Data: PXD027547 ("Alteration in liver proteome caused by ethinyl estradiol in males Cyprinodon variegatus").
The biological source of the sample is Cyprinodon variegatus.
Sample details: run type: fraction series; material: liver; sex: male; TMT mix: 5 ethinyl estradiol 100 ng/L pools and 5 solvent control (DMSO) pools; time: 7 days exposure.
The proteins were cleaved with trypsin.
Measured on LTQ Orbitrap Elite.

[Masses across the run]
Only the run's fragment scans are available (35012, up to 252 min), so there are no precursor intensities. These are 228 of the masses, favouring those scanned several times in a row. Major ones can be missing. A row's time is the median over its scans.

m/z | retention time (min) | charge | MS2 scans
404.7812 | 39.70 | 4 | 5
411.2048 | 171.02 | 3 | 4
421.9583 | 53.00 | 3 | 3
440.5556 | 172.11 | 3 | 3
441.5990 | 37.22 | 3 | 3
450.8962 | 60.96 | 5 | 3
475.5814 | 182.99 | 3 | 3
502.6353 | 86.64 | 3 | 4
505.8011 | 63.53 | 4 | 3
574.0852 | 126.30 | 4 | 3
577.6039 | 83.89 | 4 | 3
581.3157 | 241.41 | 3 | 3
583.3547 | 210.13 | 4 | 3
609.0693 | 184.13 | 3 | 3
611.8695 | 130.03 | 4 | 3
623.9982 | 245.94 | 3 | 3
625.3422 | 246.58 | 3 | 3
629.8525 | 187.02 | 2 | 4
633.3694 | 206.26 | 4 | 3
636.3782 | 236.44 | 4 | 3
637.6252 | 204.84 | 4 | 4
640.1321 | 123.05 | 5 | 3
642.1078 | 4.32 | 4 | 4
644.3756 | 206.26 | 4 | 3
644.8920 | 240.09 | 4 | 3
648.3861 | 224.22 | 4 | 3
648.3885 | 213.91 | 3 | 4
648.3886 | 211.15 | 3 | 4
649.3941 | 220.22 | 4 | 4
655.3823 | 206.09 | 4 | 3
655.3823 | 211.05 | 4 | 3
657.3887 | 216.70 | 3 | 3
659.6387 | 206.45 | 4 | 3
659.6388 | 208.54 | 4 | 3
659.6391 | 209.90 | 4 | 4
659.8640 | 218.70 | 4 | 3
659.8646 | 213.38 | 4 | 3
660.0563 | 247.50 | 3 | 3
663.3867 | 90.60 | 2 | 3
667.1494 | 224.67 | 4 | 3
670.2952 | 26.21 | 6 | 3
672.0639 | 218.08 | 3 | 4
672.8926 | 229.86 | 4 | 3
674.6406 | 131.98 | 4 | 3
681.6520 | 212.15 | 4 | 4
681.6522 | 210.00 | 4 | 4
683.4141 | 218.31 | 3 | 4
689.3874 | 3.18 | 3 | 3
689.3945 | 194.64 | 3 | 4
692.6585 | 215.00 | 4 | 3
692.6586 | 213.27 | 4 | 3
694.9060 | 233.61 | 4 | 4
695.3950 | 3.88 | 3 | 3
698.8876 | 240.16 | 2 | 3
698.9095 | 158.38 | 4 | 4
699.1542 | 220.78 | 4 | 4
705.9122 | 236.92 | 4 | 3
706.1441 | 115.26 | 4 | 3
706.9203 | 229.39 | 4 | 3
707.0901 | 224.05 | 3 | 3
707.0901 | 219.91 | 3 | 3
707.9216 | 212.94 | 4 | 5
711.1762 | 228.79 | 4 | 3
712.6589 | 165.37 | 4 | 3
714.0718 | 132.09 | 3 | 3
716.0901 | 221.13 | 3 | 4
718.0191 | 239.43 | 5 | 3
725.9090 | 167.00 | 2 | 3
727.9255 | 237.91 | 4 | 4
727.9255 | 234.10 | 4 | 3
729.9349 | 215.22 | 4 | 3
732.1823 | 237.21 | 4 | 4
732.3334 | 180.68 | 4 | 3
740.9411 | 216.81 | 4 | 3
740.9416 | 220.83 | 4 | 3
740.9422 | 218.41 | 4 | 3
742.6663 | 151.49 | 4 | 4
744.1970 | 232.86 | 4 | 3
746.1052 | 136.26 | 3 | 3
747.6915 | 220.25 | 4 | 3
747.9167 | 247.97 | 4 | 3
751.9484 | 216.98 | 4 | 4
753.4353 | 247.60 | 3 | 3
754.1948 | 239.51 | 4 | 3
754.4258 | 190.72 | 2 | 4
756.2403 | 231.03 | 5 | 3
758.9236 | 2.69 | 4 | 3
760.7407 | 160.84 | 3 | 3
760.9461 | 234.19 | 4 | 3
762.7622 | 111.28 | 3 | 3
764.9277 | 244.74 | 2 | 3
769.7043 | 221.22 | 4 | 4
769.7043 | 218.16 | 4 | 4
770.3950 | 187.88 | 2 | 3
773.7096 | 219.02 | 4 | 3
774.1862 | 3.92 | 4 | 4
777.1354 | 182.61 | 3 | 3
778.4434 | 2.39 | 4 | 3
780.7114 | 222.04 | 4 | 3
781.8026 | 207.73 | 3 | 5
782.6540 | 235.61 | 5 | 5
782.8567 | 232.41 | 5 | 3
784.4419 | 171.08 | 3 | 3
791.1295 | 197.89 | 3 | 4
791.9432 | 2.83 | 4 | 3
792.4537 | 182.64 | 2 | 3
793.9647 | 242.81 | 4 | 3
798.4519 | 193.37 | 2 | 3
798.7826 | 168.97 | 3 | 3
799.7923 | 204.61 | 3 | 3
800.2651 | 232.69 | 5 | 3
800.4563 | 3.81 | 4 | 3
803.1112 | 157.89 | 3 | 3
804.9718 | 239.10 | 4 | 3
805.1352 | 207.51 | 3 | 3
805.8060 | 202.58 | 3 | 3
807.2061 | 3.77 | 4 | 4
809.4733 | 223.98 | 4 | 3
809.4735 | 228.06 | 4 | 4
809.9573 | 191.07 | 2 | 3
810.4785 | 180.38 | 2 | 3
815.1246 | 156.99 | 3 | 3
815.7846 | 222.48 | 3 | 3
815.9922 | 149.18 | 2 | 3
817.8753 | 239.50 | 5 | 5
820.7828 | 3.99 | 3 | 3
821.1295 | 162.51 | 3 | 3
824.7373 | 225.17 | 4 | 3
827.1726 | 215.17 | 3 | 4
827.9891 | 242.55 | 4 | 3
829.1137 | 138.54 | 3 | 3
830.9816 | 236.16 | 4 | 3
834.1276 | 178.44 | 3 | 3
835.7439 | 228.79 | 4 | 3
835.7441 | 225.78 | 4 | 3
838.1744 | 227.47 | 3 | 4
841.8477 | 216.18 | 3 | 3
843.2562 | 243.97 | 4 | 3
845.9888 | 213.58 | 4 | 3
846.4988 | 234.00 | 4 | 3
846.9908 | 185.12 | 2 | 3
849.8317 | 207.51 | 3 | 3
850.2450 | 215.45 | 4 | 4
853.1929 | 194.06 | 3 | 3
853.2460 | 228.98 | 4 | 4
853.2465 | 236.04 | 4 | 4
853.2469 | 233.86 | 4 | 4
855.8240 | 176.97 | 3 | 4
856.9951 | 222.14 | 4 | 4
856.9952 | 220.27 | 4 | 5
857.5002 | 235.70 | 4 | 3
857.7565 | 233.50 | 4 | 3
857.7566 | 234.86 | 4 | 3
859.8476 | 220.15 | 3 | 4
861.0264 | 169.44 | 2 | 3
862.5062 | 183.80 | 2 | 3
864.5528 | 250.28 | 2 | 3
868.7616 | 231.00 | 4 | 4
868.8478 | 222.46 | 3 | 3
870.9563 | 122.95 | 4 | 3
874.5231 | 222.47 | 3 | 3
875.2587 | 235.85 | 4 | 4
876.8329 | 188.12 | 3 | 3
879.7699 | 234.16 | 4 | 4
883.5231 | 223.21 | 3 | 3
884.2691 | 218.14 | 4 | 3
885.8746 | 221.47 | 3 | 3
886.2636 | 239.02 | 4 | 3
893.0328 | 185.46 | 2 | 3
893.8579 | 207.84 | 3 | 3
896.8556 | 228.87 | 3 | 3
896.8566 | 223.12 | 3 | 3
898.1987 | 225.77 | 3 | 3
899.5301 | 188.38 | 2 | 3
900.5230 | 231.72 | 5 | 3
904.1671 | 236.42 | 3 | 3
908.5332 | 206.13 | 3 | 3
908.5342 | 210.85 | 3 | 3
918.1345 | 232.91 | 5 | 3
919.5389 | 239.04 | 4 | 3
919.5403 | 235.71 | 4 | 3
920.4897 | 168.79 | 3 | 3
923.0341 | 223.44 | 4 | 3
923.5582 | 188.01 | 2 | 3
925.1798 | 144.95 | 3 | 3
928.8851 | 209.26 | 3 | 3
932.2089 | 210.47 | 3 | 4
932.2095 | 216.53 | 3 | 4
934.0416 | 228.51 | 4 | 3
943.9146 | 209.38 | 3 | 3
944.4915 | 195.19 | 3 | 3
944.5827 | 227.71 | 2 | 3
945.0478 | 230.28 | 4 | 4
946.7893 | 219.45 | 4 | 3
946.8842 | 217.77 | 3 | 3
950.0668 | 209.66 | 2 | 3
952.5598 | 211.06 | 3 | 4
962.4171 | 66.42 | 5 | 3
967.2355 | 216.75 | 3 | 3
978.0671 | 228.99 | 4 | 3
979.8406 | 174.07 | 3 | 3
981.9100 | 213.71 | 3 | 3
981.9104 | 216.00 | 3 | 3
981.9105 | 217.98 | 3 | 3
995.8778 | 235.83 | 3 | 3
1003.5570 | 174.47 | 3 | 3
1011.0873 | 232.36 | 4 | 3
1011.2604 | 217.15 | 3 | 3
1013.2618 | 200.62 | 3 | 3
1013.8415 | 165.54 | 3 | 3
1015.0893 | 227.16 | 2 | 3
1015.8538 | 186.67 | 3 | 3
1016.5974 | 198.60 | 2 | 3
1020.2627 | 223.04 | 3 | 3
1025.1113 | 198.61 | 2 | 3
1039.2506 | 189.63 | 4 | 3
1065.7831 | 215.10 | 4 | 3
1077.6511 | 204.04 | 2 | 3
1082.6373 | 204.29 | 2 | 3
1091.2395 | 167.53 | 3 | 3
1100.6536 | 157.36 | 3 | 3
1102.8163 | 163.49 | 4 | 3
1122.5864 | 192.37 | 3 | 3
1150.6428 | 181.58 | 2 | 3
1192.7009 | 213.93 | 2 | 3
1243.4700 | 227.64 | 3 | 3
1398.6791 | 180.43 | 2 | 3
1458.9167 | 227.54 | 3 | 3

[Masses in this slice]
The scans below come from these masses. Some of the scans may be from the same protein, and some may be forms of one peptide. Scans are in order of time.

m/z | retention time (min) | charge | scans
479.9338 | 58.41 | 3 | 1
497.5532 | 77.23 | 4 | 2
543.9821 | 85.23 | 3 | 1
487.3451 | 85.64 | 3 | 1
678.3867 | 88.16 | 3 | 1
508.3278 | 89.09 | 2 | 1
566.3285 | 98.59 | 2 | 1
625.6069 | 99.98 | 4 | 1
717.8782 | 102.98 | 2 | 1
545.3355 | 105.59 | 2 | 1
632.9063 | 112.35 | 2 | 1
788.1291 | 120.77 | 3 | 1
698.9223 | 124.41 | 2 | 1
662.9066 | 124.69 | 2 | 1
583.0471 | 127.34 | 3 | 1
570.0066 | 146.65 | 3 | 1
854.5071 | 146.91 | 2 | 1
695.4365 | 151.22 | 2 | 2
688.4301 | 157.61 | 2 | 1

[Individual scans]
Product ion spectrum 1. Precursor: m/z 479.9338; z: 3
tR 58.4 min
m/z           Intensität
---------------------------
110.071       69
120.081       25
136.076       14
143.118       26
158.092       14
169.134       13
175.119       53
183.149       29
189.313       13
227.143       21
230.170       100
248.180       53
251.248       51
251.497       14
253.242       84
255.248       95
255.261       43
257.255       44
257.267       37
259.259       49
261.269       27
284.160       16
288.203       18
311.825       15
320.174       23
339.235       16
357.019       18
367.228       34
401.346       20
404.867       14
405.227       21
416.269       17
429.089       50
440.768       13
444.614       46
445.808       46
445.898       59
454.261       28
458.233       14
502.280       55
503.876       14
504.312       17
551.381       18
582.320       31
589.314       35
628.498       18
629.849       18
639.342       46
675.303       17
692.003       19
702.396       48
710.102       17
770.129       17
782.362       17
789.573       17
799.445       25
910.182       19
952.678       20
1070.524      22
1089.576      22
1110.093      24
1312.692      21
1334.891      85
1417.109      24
Proposed peptides: {"(+229.16)-HSQGPLSPVMR": "very high"}
Peak annotations: imm. H (110.07), y1-NH3 (158.09), y1 (175.12), cleaved tag (230.17), internal SPV (284.16), b4(2+) (320.17), a1 (339.24), b1 (367.23), y3 (405.23), b2 (454.26), y4 (502.28), b3 (582.32), y5 (589.31), b4 (639.34), y6 (702.40), y7 (799.45)

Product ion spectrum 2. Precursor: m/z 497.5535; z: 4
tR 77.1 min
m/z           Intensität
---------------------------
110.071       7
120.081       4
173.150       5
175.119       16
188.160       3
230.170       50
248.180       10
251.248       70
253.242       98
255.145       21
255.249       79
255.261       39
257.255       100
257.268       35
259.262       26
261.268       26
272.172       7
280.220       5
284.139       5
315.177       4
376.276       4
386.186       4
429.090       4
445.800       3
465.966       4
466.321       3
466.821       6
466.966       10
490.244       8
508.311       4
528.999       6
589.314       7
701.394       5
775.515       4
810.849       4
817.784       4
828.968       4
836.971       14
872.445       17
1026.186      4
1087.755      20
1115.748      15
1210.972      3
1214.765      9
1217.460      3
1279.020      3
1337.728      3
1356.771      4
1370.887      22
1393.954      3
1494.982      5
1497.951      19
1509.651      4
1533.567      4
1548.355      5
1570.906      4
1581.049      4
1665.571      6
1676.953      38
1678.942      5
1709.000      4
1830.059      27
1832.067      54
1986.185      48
Proposed peptides: {"(+229.16)-K(+229.16)GNK(+229.16)PWVSMPR": "high"}
Peak annotations: y1 (175.12), cleaved tag (230.17), y2-NH3 (255.15), y2 (272.17), y3-NH3 (386.19), b6(3+) (466.97), y4 (490.24), b8(3+) (529.00), y5 (589.31), y7 (872.45), a4 (1087.76), b4 (1115.75), b7 (1497.95)

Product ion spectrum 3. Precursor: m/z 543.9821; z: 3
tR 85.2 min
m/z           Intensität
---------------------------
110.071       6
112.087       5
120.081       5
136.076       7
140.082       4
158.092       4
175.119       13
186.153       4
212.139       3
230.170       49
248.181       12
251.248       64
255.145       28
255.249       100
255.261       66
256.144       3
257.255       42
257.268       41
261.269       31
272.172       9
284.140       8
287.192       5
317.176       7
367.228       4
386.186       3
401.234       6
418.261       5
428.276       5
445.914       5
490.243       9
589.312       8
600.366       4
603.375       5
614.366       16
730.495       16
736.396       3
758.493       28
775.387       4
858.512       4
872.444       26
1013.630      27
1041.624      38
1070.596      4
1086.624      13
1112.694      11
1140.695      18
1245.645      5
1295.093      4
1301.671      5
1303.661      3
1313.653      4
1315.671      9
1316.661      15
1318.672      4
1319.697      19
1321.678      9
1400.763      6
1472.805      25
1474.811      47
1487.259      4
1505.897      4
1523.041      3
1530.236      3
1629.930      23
Relative to scan 2, the neutral mass is about 357.26 Da lighter. The peaks in common include that scan's y1, y2, y4, y5 and y7. Moved by the same mass: that scan's b4 to 758.49 (b3 here), b7 to 1140.70 (b6 here).
Proposed peptides: {"(+229.16)-GNK(+229.16)PWVSMPR": "very high"}
Peak annotations: imm. R-NH3 (112.09), y1-NH3 (158.09), y1 (175.12), cleaved tag (230.17), y2-NH3 (255.15), y2 (272.17), b1 (287.19), y3-NH3 (386.19), b2 (401.23), b4(2+) (428.28), y4 (490.24), y5 (589.31), b7(2+) (614.37), a3 (730.50), b3 (758.49), y6 (775.39), y7 (872.44), a5 (1013.63), b5 (1041.62), a6 (1112.69), b6 (1140.70), parent (1629.93)

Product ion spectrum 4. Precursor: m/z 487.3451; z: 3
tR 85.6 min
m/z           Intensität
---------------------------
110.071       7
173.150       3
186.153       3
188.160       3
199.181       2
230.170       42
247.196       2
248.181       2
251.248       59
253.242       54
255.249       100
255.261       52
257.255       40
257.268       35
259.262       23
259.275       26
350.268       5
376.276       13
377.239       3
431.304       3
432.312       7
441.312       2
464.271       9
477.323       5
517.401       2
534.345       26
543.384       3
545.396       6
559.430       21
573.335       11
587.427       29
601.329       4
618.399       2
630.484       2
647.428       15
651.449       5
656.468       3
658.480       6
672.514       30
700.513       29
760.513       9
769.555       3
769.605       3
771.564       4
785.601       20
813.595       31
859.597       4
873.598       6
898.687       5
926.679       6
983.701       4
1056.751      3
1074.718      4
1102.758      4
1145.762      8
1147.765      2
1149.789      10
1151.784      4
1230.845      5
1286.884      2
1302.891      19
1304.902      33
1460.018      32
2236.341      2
Proposed peptides: {"(+229.16)-K(+229.16)ILIGTK(+229.16)": "very high"}
Peak annotations: cleaved tag (230.17), y1 (376.28), y2 (477.32), y3 (534.35), a1 (559.43), b1 (587.43), y4 (647.43), a2 (672.51), b2 (700.51), y5 (760.51), a3 (785.60), b3 (813.60), y6 (873.60), a4 (898.69), b4 (926.68), b5 (983.70), parent (1460.02)

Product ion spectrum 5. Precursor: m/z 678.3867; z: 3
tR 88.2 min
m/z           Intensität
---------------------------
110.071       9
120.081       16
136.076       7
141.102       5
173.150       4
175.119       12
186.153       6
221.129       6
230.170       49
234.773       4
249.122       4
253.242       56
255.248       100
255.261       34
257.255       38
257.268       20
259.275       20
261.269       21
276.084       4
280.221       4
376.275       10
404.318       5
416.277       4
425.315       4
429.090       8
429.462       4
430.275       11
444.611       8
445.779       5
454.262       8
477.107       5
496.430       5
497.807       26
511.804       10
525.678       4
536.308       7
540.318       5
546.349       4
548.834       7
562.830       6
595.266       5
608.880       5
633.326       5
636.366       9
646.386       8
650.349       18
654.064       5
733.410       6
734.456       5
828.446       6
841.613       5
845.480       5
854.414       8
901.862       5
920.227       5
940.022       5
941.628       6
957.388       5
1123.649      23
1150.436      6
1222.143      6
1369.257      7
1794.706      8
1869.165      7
Proposed peptides: {"(+229.16)-K(+229.16)NTGYTFINC(+57.02)K(+229.16)": "high"}
Peak annotations: imm. F (120.08), imm. Y (136.08), cleaved tag (230.17), y1 (376.28), b4(2+) (430.28), b5(2+) (511.80), y2 (536.31), y3-NH3 (633.33), y3 (650.35), b6 (1123.65)

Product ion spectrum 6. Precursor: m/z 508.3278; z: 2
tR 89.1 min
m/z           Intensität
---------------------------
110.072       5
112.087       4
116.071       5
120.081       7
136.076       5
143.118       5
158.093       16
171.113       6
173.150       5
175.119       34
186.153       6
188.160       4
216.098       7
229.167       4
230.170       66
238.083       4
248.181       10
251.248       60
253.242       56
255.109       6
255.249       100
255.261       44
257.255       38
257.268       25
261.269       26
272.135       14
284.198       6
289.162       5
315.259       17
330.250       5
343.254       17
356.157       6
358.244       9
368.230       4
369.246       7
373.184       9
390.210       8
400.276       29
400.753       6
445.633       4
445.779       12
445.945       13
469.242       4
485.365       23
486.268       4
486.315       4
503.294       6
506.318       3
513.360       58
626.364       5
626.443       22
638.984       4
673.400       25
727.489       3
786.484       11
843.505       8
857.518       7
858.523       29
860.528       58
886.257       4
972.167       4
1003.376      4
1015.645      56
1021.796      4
Proposed peptides: {"(+229.16)-IGIITNR": "very high"}
Peak annotations: imm. R-NH3 (112.09), y1-NH3 (158.09), y1 (175.12), cleaved tag (230.17), y2-NH3 (272.14), internal GII (284.20), y2 (289.16), a1 (315.26), b1 (343.25), y3-NH3 (373.18), y3 (390.21), b2 (400.28), a3 (485.37), y4-NH3 (486.27), y4 (503.29), b3 (513.36), b4 (626.44), y6 (673.40), b5 (727.49), parent (1015.65)

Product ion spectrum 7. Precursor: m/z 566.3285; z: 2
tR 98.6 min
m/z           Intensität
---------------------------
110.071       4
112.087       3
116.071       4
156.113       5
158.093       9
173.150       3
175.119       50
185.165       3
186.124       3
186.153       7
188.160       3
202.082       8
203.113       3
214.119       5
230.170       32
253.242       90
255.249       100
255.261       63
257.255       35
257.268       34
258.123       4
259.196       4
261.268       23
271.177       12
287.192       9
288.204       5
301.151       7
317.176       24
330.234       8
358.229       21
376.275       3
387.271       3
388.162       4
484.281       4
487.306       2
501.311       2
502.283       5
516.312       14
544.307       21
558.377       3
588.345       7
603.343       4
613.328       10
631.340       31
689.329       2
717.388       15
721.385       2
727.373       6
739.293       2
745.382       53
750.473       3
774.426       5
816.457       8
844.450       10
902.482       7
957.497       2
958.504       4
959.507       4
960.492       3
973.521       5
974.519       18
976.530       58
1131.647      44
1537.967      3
Proposed peptides: {"(+229.16)-GAWSNVLR": "low", "(+229.16)-GAWSNVIR": "very low"}
Leucine and isoleucine cannot be told apart here.
Peak annotations, assuming the first: imm. R-NH3 (112.09), y1-NH3 (158.09), y1 (175.12), cleaved tag (230.17), a1 (259.20), y2-NH3 (271.18), b1 (287.19), y2 (288.20), internal SNV (301.15), a2 (330.23), b2 (358.23), y3 (387.27), internal WSN (388.16), y4 (501.31), a3 (516.31), b3 (544.31), y5 (588.35), a4 (603.34), b4-H2O (613.33), b4 (631.34), a5 (717.39), b5-H2O (727.37), b5 (745.38), y6 (774.43), a6 (816.46), b6 (844.45), parent (1131.65)

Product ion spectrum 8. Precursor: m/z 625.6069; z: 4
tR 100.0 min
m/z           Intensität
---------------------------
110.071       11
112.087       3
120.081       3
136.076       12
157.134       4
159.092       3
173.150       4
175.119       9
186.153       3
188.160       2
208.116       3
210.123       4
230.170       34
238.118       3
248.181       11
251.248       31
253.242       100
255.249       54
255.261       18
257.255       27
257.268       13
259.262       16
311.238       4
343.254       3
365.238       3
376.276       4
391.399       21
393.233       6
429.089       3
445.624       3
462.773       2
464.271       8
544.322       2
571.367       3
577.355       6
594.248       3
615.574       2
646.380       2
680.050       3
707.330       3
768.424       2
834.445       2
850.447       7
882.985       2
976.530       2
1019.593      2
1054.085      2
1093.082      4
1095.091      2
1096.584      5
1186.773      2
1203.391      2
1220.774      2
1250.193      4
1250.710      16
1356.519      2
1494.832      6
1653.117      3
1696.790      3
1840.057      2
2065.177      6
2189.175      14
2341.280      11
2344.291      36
Proposed peptides: {"(+229.16)-YALTGDEVK(+229.16)K(+229.16)IC(+57.02)MQR": "high"}
Peak annotations: imm. R-NH3 (112.09), imm. Y (136.08), y1 (175.12), cleaved tag (230.17), a1 (365.24), b1 (393.23), b2 (464.27), b3 (577.36), y4 (594.25), y5 (707.33), b6 (850.45), y10(2+) (882.99), y14(2+) (1054.09)

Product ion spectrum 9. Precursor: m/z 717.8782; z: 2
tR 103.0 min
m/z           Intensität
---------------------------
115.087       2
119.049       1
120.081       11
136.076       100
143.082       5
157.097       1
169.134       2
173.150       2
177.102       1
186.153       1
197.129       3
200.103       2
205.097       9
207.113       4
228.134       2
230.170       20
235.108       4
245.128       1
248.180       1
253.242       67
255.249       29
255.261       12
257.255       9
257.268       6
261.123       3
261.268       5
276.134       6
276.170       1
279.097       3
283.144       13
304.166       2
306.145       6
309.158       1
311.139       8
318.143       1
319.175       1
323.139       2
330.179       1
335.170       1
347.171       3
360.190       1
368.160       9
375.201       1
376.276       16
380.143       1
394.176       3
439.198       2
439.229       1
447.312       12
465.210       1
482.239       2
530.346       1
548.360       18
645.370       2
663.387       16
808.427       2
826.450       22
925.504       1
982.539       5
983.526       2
Proposed peptides: {"AAYFGVYDTAK(+229.16)": "very high"}
Peak annotations: a2 (115.09), imm. F (120.08), imm. Y (136.08), b2 (143.08), internal GV (157.10), internal FG-CO (177.10), internal FG (205.10), internal AY-CO (207.11), cleaved tag (230.17), internal AY (235.11), internal YD (279.10), internal YF-CO (283.14), internal FGV (304.17), b3 (306.15), internal YF (311.14), internal YFG (368.16), y1 (376.28), internal YDT (380.14), internal AYFG (439.20), y2 (447.31), y3-H2O (530.35), y3 (548.36), y4 (663.39), y5 (826.45), y7 (982.54)

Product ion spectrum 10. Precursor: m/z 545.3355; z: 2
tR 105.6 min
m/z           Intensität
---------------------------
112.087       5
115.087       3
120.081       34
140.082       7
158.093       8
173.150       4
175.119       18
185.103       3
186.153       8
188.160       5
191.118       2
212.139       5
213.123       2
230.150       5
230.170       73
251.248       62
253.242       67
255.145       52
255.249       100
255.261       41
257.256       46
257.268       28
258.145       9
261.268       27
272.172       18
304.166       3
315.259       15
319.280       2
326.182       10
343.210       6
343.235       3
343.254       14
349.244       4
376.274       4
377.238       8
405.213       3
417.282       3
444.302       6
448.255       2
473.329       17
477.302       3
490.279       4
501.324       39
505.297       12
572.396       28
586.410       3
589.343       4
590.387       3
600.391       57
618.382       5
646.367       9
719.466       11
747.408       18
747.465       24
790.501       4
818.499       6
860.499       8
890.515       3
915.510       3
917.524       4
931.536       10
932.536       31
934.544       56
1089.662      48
Proposed peptides: {"(+229.16)-LTGVFAPR": "very high"}
Peak annotations: imm. R-NH3 (112.09), imm. F (120.08), y1-NH3 (158.09), y1 (175.12), cleaved tag (230.17), y2-NH3 (255.15), internal TGV (258.15), y2 (272.17), internal GVF (304.17), a1 (315.26), y3-NH3 (326.18), y3 (343.21), b1 (343.25), internal TGVF (405.21), b2 (444.30), a3 (473.33), y4 (490.28), b3 (501.32), a4 (572.40), y5 (589.34), b4 (600.39), y6 (646.37), a5 (719.47), y7 (747.41), b5 (747.47), a6 (790.50), b6 (818.50), parent (1089.66)

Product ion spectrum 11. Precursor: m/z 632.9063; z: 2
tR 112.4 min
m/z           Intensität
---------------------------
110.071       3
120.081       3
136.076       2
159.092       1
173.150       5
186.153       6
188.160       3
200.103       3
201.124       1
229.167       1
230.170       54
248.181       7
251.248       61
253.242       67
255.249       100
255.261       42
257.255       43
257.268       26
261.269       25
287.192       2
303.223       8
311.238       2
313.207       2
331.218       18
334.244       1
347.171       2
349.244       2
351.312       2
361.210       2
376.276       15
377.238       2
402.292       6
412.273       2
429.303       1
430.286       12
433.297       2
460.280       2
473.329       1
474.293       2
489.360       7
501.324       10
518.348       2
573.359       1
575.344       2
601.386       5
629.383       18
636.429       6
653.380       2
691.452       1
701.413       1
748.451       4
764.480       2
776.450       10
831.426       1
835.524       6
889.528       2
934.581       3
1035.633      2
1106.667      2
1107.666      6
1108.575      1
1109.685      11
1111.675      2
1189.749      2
Proposed peptides: {"(+229.16)-TVAQFLK(+229.16)": "very high"}
Peak annotations: imm. F (120.08), cleaved tag (230.17), a1 (303.22), b1 (331.22), internal AQF (347.17), y1 (376.28), a2 (402.29), b2-H2O (412.27), b2 (430.29), a3 (473.33), y2 (489.36), b3 (501.32), a4 (601.39), b4 (629.38), y3 (636.43), a5 (748.45), y4 (764.48), b5 (776.45), y5 (835.52), b6 (889.53)

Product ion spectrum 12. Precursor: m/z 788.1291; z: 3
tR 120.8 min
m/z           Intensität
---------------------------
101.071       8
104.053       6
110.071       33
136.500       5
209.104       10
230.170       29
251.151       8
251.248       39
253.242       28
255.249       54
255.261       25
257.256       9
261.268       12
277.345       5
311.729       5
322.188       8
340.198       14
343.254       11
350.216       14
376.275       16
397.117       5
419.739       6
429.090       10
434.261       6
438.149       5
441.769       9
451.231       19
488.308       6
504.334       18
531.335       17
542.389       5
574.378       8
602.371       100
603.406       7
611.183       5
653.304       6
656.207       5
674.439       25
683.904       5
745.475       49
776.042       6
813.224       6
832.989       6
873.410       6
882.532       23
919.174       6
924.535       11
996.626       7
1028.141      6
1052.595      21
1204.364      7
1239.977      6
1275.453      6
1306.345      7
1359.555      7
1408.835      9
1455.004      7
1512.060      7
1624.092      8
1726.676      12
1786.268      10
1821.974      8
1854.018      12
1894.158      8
Proposed peptides: {"(+229.16)-LSTAPPAGQMAILHAAVQK(+229.16)": "very high"}
Peak annotations: imm. Q (101.07), imm. M (104.05), imm. H (110.07), cleaved tag (230.17), internal LHA (322.19), b1 (343.25), y1 (376.28), y6(2+) (441.77), internal PPAGQ (451.23), y2 (504.33), b3 (531.34), a4 (574.38), b4 (602.37), y3 (603.41), y4 (674.44), y5 (745.48), y6 (882.53), b8 (924.54), b9 (1052.60)

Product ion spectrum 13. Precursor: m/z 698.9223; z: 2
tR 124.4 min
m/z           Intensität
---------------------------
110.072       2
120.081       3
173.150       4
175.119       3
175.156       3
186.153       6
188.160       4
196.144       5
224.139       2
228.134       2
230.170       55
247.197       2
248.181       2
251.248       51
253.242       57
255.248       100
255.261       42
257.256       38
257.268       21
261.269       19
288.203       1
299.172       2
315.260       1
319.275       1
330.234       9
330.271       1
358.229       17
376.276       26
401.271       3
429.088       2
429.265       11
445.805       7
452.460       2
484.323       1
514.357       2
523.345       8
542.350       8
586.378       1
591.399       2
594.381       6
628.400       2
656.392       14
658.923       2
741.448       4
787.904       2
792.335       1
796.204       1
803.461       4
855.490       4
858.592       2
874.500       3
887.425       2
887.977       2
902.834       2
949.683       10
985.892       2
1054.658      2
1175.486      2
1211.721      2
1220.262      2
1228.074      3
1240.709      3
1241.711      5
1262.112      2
Proposed peptides: {"(+229.16)-QALNFAFK(+229.16)": "very high"}
Peak annotations: imm. F (120.08), cleaved tag (230.17), a1 (330.23), b1 (358.23), y1 (376.28), a2 (401.27), b2 (429.27), a3 (514.36), y2 (523.35), b3 (542.35), y3 (594.38), a4 (628.40), b4 (656.39), y4 (741.45), b5 (803.46), y5 (855.49), b6 (874.50)

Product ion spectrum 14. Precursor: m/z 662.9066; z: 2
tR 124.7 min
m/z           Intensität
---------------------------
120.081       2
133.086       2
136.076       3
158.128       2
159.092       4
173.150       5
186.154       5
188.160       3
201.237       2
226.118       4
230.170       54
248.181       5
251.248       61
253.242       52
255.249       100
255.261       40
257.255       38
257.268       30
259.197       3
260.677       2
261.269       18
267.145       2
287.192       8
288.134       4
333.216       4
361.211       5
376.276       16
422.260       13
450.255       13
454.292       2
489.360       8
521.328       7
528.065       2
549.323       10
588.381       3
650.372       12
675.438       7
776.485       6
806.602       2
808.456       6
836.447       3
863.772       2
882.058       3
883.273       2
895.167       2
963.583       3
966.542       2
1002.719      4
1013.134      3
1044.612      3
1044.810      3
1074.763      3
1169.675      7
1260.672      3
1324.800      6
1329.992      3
Proposed peptides: {"(+229.16)-GYVTWLK(+229.16)": "very high"}
Peak annotations: imm. Y (136.08), imm. W (159.09), cleaved tag (230.17), a1 (259.20), b1 (287.19), y1 (376.28), a2 (422.26), b2 (450.26), y2 (489.36), a3 (521.33), b3 (549.32), b4 (650.37), y3 (675.44), y4 (776.49), a5 (808.46), b5 (836.45), parent (1324.80)

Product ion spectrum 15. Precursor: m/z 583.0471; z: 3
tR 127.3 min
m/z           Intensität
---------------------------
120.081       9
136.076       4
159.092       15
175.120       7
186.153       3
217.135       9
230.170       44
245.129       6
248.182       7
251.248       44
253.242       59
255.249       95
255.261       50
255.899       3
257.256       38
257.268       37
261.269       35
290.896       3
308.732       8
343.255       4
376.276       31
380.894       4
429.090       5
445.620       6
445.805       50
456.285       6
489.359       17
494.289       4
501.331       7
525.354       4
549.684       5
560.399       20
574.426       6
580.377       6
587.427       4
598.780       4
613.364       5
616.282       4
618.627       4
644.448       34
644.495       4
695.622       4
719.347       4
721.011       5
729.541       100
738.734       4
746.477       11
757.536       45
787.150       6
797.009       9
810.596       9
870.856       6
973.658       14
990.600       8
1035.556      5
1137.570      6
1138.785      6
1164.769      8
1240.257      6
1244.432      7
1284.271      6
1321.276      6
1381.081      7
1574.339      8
Proposed peptides: {"(+229.16)-K(+229.16)GIPFWAIK(+229.16)": "high"}
Peak annotations: imm. F (120.08), imm. W (159.09), cleaved tag (230.17), y1 (376.28), y2 (489.36), b5(2+) (501.33), y3 (560.40), b1 (587.43), b2 (644.45), a3 (729.54), y4 (746.48), b3 (757.54), y6 (990.60)

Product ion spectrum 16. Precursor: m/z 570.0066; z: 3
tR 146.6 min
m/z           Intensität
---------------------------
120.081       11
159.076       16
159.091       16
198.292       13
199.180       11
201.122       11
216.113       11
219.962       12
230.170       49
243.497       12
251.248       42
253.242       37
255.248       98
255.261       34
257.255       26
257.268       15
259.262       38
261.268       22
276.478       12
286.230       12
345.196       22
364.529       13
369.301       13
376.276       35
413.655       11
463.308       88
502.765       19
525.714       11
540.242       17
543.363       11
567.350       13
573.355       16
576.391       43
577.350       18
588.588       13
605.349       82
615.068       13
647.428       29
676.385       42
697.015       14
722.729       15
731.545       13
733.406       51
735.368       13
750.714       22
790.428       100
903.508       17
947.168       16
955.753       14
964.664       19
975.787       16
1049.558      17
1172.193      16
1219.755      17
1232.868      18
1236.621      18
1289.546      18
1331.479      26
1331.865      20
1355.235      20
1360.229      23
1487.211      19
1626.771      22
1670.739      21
Proposed peptides: {"(+229.16)-DFLAGGISAAISK(+229.16)": "very high"}
Peak annotations: imm. F (120.08), cleaved tag (230.17), b1 (345.20), y1 (376.28), y2 (463.31), y3 (576.39), a3 (577.35), b3 (605.35), y4 (647.43), b4 (676.39), b5 (733.41), b6 (790.43), b7 (903.51)

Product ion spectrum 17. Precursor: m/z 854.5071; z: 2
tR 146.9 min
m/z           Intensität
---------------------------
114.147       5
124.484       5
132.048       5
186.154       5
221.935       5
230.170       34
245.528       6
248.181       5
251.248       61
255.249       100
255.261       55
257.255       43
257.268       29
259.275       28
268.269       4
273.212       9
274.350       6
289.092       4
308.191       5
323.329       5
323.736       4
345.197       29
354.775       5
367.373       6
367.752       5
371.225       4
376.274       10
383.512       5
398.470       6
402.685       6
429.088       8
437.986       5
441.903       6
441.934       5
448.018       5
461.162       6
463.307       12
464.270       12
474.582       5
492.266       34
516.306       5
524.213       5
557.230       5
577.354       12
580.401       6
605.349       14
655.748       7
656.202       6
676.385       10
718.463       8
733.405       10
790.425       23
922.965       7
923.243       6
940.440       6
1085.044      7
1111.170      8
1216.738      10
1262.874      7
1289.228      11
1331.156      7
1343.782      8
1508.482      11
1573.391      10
Same neutral mass as scan 16, at another charge and at about the same time. Recurring here: scan 16's b1, b3, b4, b5, b6, y1 and y2.
Proposed peptides: {"(+229.16)-DFLAGGISAAISK(+229.16)": "very high"}
Peak annotations: cleaved tag (230.17), b1 (345.20), y1 (376.27), y2 (463.31), a2 (464.27), b2 (492.27), a3 (577.35), b3 (605.35), b4 (676.39), y5 (718.46), b5 (733.41), b6 (790.43), y11 (1216.74)

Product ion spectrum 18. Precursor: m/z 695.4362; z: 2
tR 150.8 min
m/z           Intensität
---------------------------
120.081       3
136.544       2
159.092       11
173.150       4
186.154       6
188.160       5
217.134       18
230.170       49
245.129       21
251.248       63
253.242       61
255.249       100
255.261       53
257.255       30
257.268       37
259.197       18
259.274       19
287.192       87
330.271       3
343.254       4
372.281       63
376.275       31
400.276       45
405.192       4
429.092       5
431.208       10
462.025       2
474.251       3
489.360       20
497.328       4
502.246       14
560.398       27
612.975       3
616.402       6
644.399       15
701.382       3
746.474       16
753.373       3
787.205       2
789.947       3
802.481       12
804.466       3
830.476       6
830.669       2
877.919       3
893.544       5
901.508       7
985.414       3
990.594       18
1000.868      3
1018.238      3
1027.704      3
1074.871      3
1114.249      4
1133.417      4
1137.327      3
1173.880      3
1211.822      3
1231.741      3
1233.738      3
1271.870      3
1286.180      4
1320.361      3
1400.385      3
Relative to scan 15, the neutral mass is about 357.26 Da lighter. Shared peaks include that scan's y1, y2, y3, y4 and y6. Moved by the same mass: scan 15's b2 to 287.19 (b1 here), b3 to 400.28 (b2 here).
Proposed peptides: {"(+229.16)-GIPFWAIK(+229.16)": "very high"}
Peak annotations: imm. F (120.08), imm. W (159.09), cleaved tag (230.17), a1 (259.20), b1 (287.19), a2 (372.28), y1 (376.28), b2 (400.28), internal FWA (405.19), internal PFW (431.21), y2 (489.36), b3 (497.33), internal PFWA (502.25), y3 (560.40), a4 (616.40), b4 (644.40), y4 (746.47), a5 (802.48), b5 (830.48), y5 (893.54), b6 (901.51), y6 (990.59)

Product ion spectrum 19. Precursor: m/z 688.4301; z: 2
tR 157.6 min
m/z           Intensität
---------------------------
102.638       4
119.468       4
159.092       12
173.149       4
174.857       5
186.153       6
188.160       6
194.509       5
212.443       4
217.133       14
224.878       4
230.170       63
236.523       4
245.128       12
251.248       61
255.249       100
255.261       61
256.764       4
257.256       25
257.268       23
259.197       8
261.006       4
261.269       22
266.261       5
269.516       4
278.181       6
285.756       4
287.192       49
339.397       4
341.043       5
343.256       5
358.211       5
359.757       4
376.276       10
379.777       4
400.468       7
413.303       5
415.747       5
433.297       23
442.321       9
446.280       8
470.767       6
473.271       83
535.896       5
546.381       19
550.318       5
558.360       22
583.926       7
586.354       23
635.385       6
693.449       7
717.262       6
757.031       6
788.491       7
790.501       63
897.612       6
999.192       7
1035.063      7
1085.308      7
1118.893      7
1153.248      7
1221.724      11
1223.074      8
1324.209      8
Proposed peptides: {"(+229.16)-GWIPFIGK(+229.16)": "very high"}
Peak annotations: imm. W (159.09), cleaved tag (230.17), a1 (259.20), b1 (287.19), internal IPF (358.21), y1 (376.28), y2 (433.30), b2 (473.27), y3 (546.38), a3 (558.36), b3 (586.35), y4 (693.45), y5 (790.50)

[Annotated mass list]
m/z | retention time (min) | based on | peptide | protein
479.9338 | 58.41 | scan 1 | (+229.16)-HSQGPLSPVMR | Triokinase/FMN cyclase (A0A3Q2CTX9)
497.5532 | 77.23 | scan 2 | (+229.16)-K(+229.16)GNK(+229.16)PWVSMPR | 40S ribosomal protein S4 (A0A3Q2CY09)
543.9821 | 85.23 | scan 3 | (+229.16)-GNK(+229.16)PWVSMPR | 40S ribosomal protein S4 (A0A3Q2CY09)
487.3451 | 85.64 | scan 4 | (+229.16)-K(+229.16)ILIGTK(+229.16) | 40S ribosomal protein S4 (A0A3Q2CY09)
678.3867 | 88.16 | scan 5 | (+229.16)-K(+229.16)NTGYTFINC(+57.02)K(+229.16) | TSFM
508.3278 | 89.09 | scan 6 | (+229.16)-IGIITNR | 40S ribosomal protein S4 (A0A3Q2CY09)
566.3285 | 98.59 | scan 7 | (+229.16)-GAWSNVLR (I or L uncertain) | a variant or close relative of ADP/ATP translocase (A0A3Q2DA65)
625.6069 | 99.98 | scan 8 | (+229.16)-YALTGDEVK(+229.16)K(+229.16)IC(+57.02)MQR | 40S ribosomal protein S4 (A0A3Q2CY09)
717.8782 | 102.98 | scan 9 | AAYFGVYDTAK(+229.16) | ADP/ATP translocase (A0A3Q2DA65)
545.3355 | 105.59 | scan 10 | (+229.16)-LTGVFAPR | 40S ribosomal protein S4 (A0A3Q2CY09)
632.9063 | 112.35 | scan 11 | (+229.16)-TVAQFLK(+229.16) | TSFM
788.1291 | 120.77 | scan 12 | (+229.16)-LSTAPPAGQMAILHAAVQK(+229.16) | Triokinase/FMN cyclase (A0A3Q2CTX9)
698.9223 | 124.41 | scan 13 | (+229.16)-QALNFAFK(+229.16) | ADP/ATP translocase (A0A3Q2DA65)
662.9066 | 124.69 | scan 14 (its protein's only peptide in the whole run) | (+229.16)-GYVTWLK(+229.16) | RDX (rests on one peptide)
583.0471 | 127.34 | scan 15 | (+229.16)-K(+229.16)GIPFWAIK(+229.16) | Cathepsin F (A0A3Q2DEW6)
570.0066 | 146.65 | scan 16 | (+229.16)-DFLAGGISAAISK(+229.16) | a variant or close relative of ADP/ATP translocase (A0A3Q2DA65)
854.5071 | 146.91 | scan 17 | (+229.16)-DFLAGGISAAISK(+229.16) | a variant or close relative of ADP/ATP translocase (A0A3Q2DA65)
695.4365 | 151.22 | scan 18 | (+229.16)-GIPFWAIK(+229.16) | Cathepsin F (A0A3Q2DEW6)
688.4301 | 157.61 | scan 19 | (+229.16)-GWIPFIGK(+229.16) | Cytochrome P450, family 7, subfamily B, polypeptide 1 (A0A3Q2DRL7)

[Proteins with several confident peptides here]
- Scans 1 and 12: 2 peptides of Triokinase/FMN cyclase (A0A3Q2CTX9). These scans cover residues 295-305 and 420-438 of its 489 residues.
- Scans 2, 3, 4, 6, 8 and 10: 6 peptides of 40S ribosomal protein S4 (A0A3Q2CY09). These scans cover residues 23-30, 54-68, 128-134, 192-198 and 230-240 of its 263 residues.
- Scans 5 and 11: 2 peptides of Elongation factor Ts, mitochondrial (TSFM, A0A3Q2C708). These scans cover residues 43-53 and 278-284 of its 305 residues.
- Scans 7, 9, 13, 16 and 17: 4 peptides of ADP/ATP translocase (A0A3Q2DA65) or of its close relatives.
- Scans 15 and 18: 2 peptides of Cathepsin F (A0A3Q2DEW6). These scans cover residues 429-437 of its 471 residues.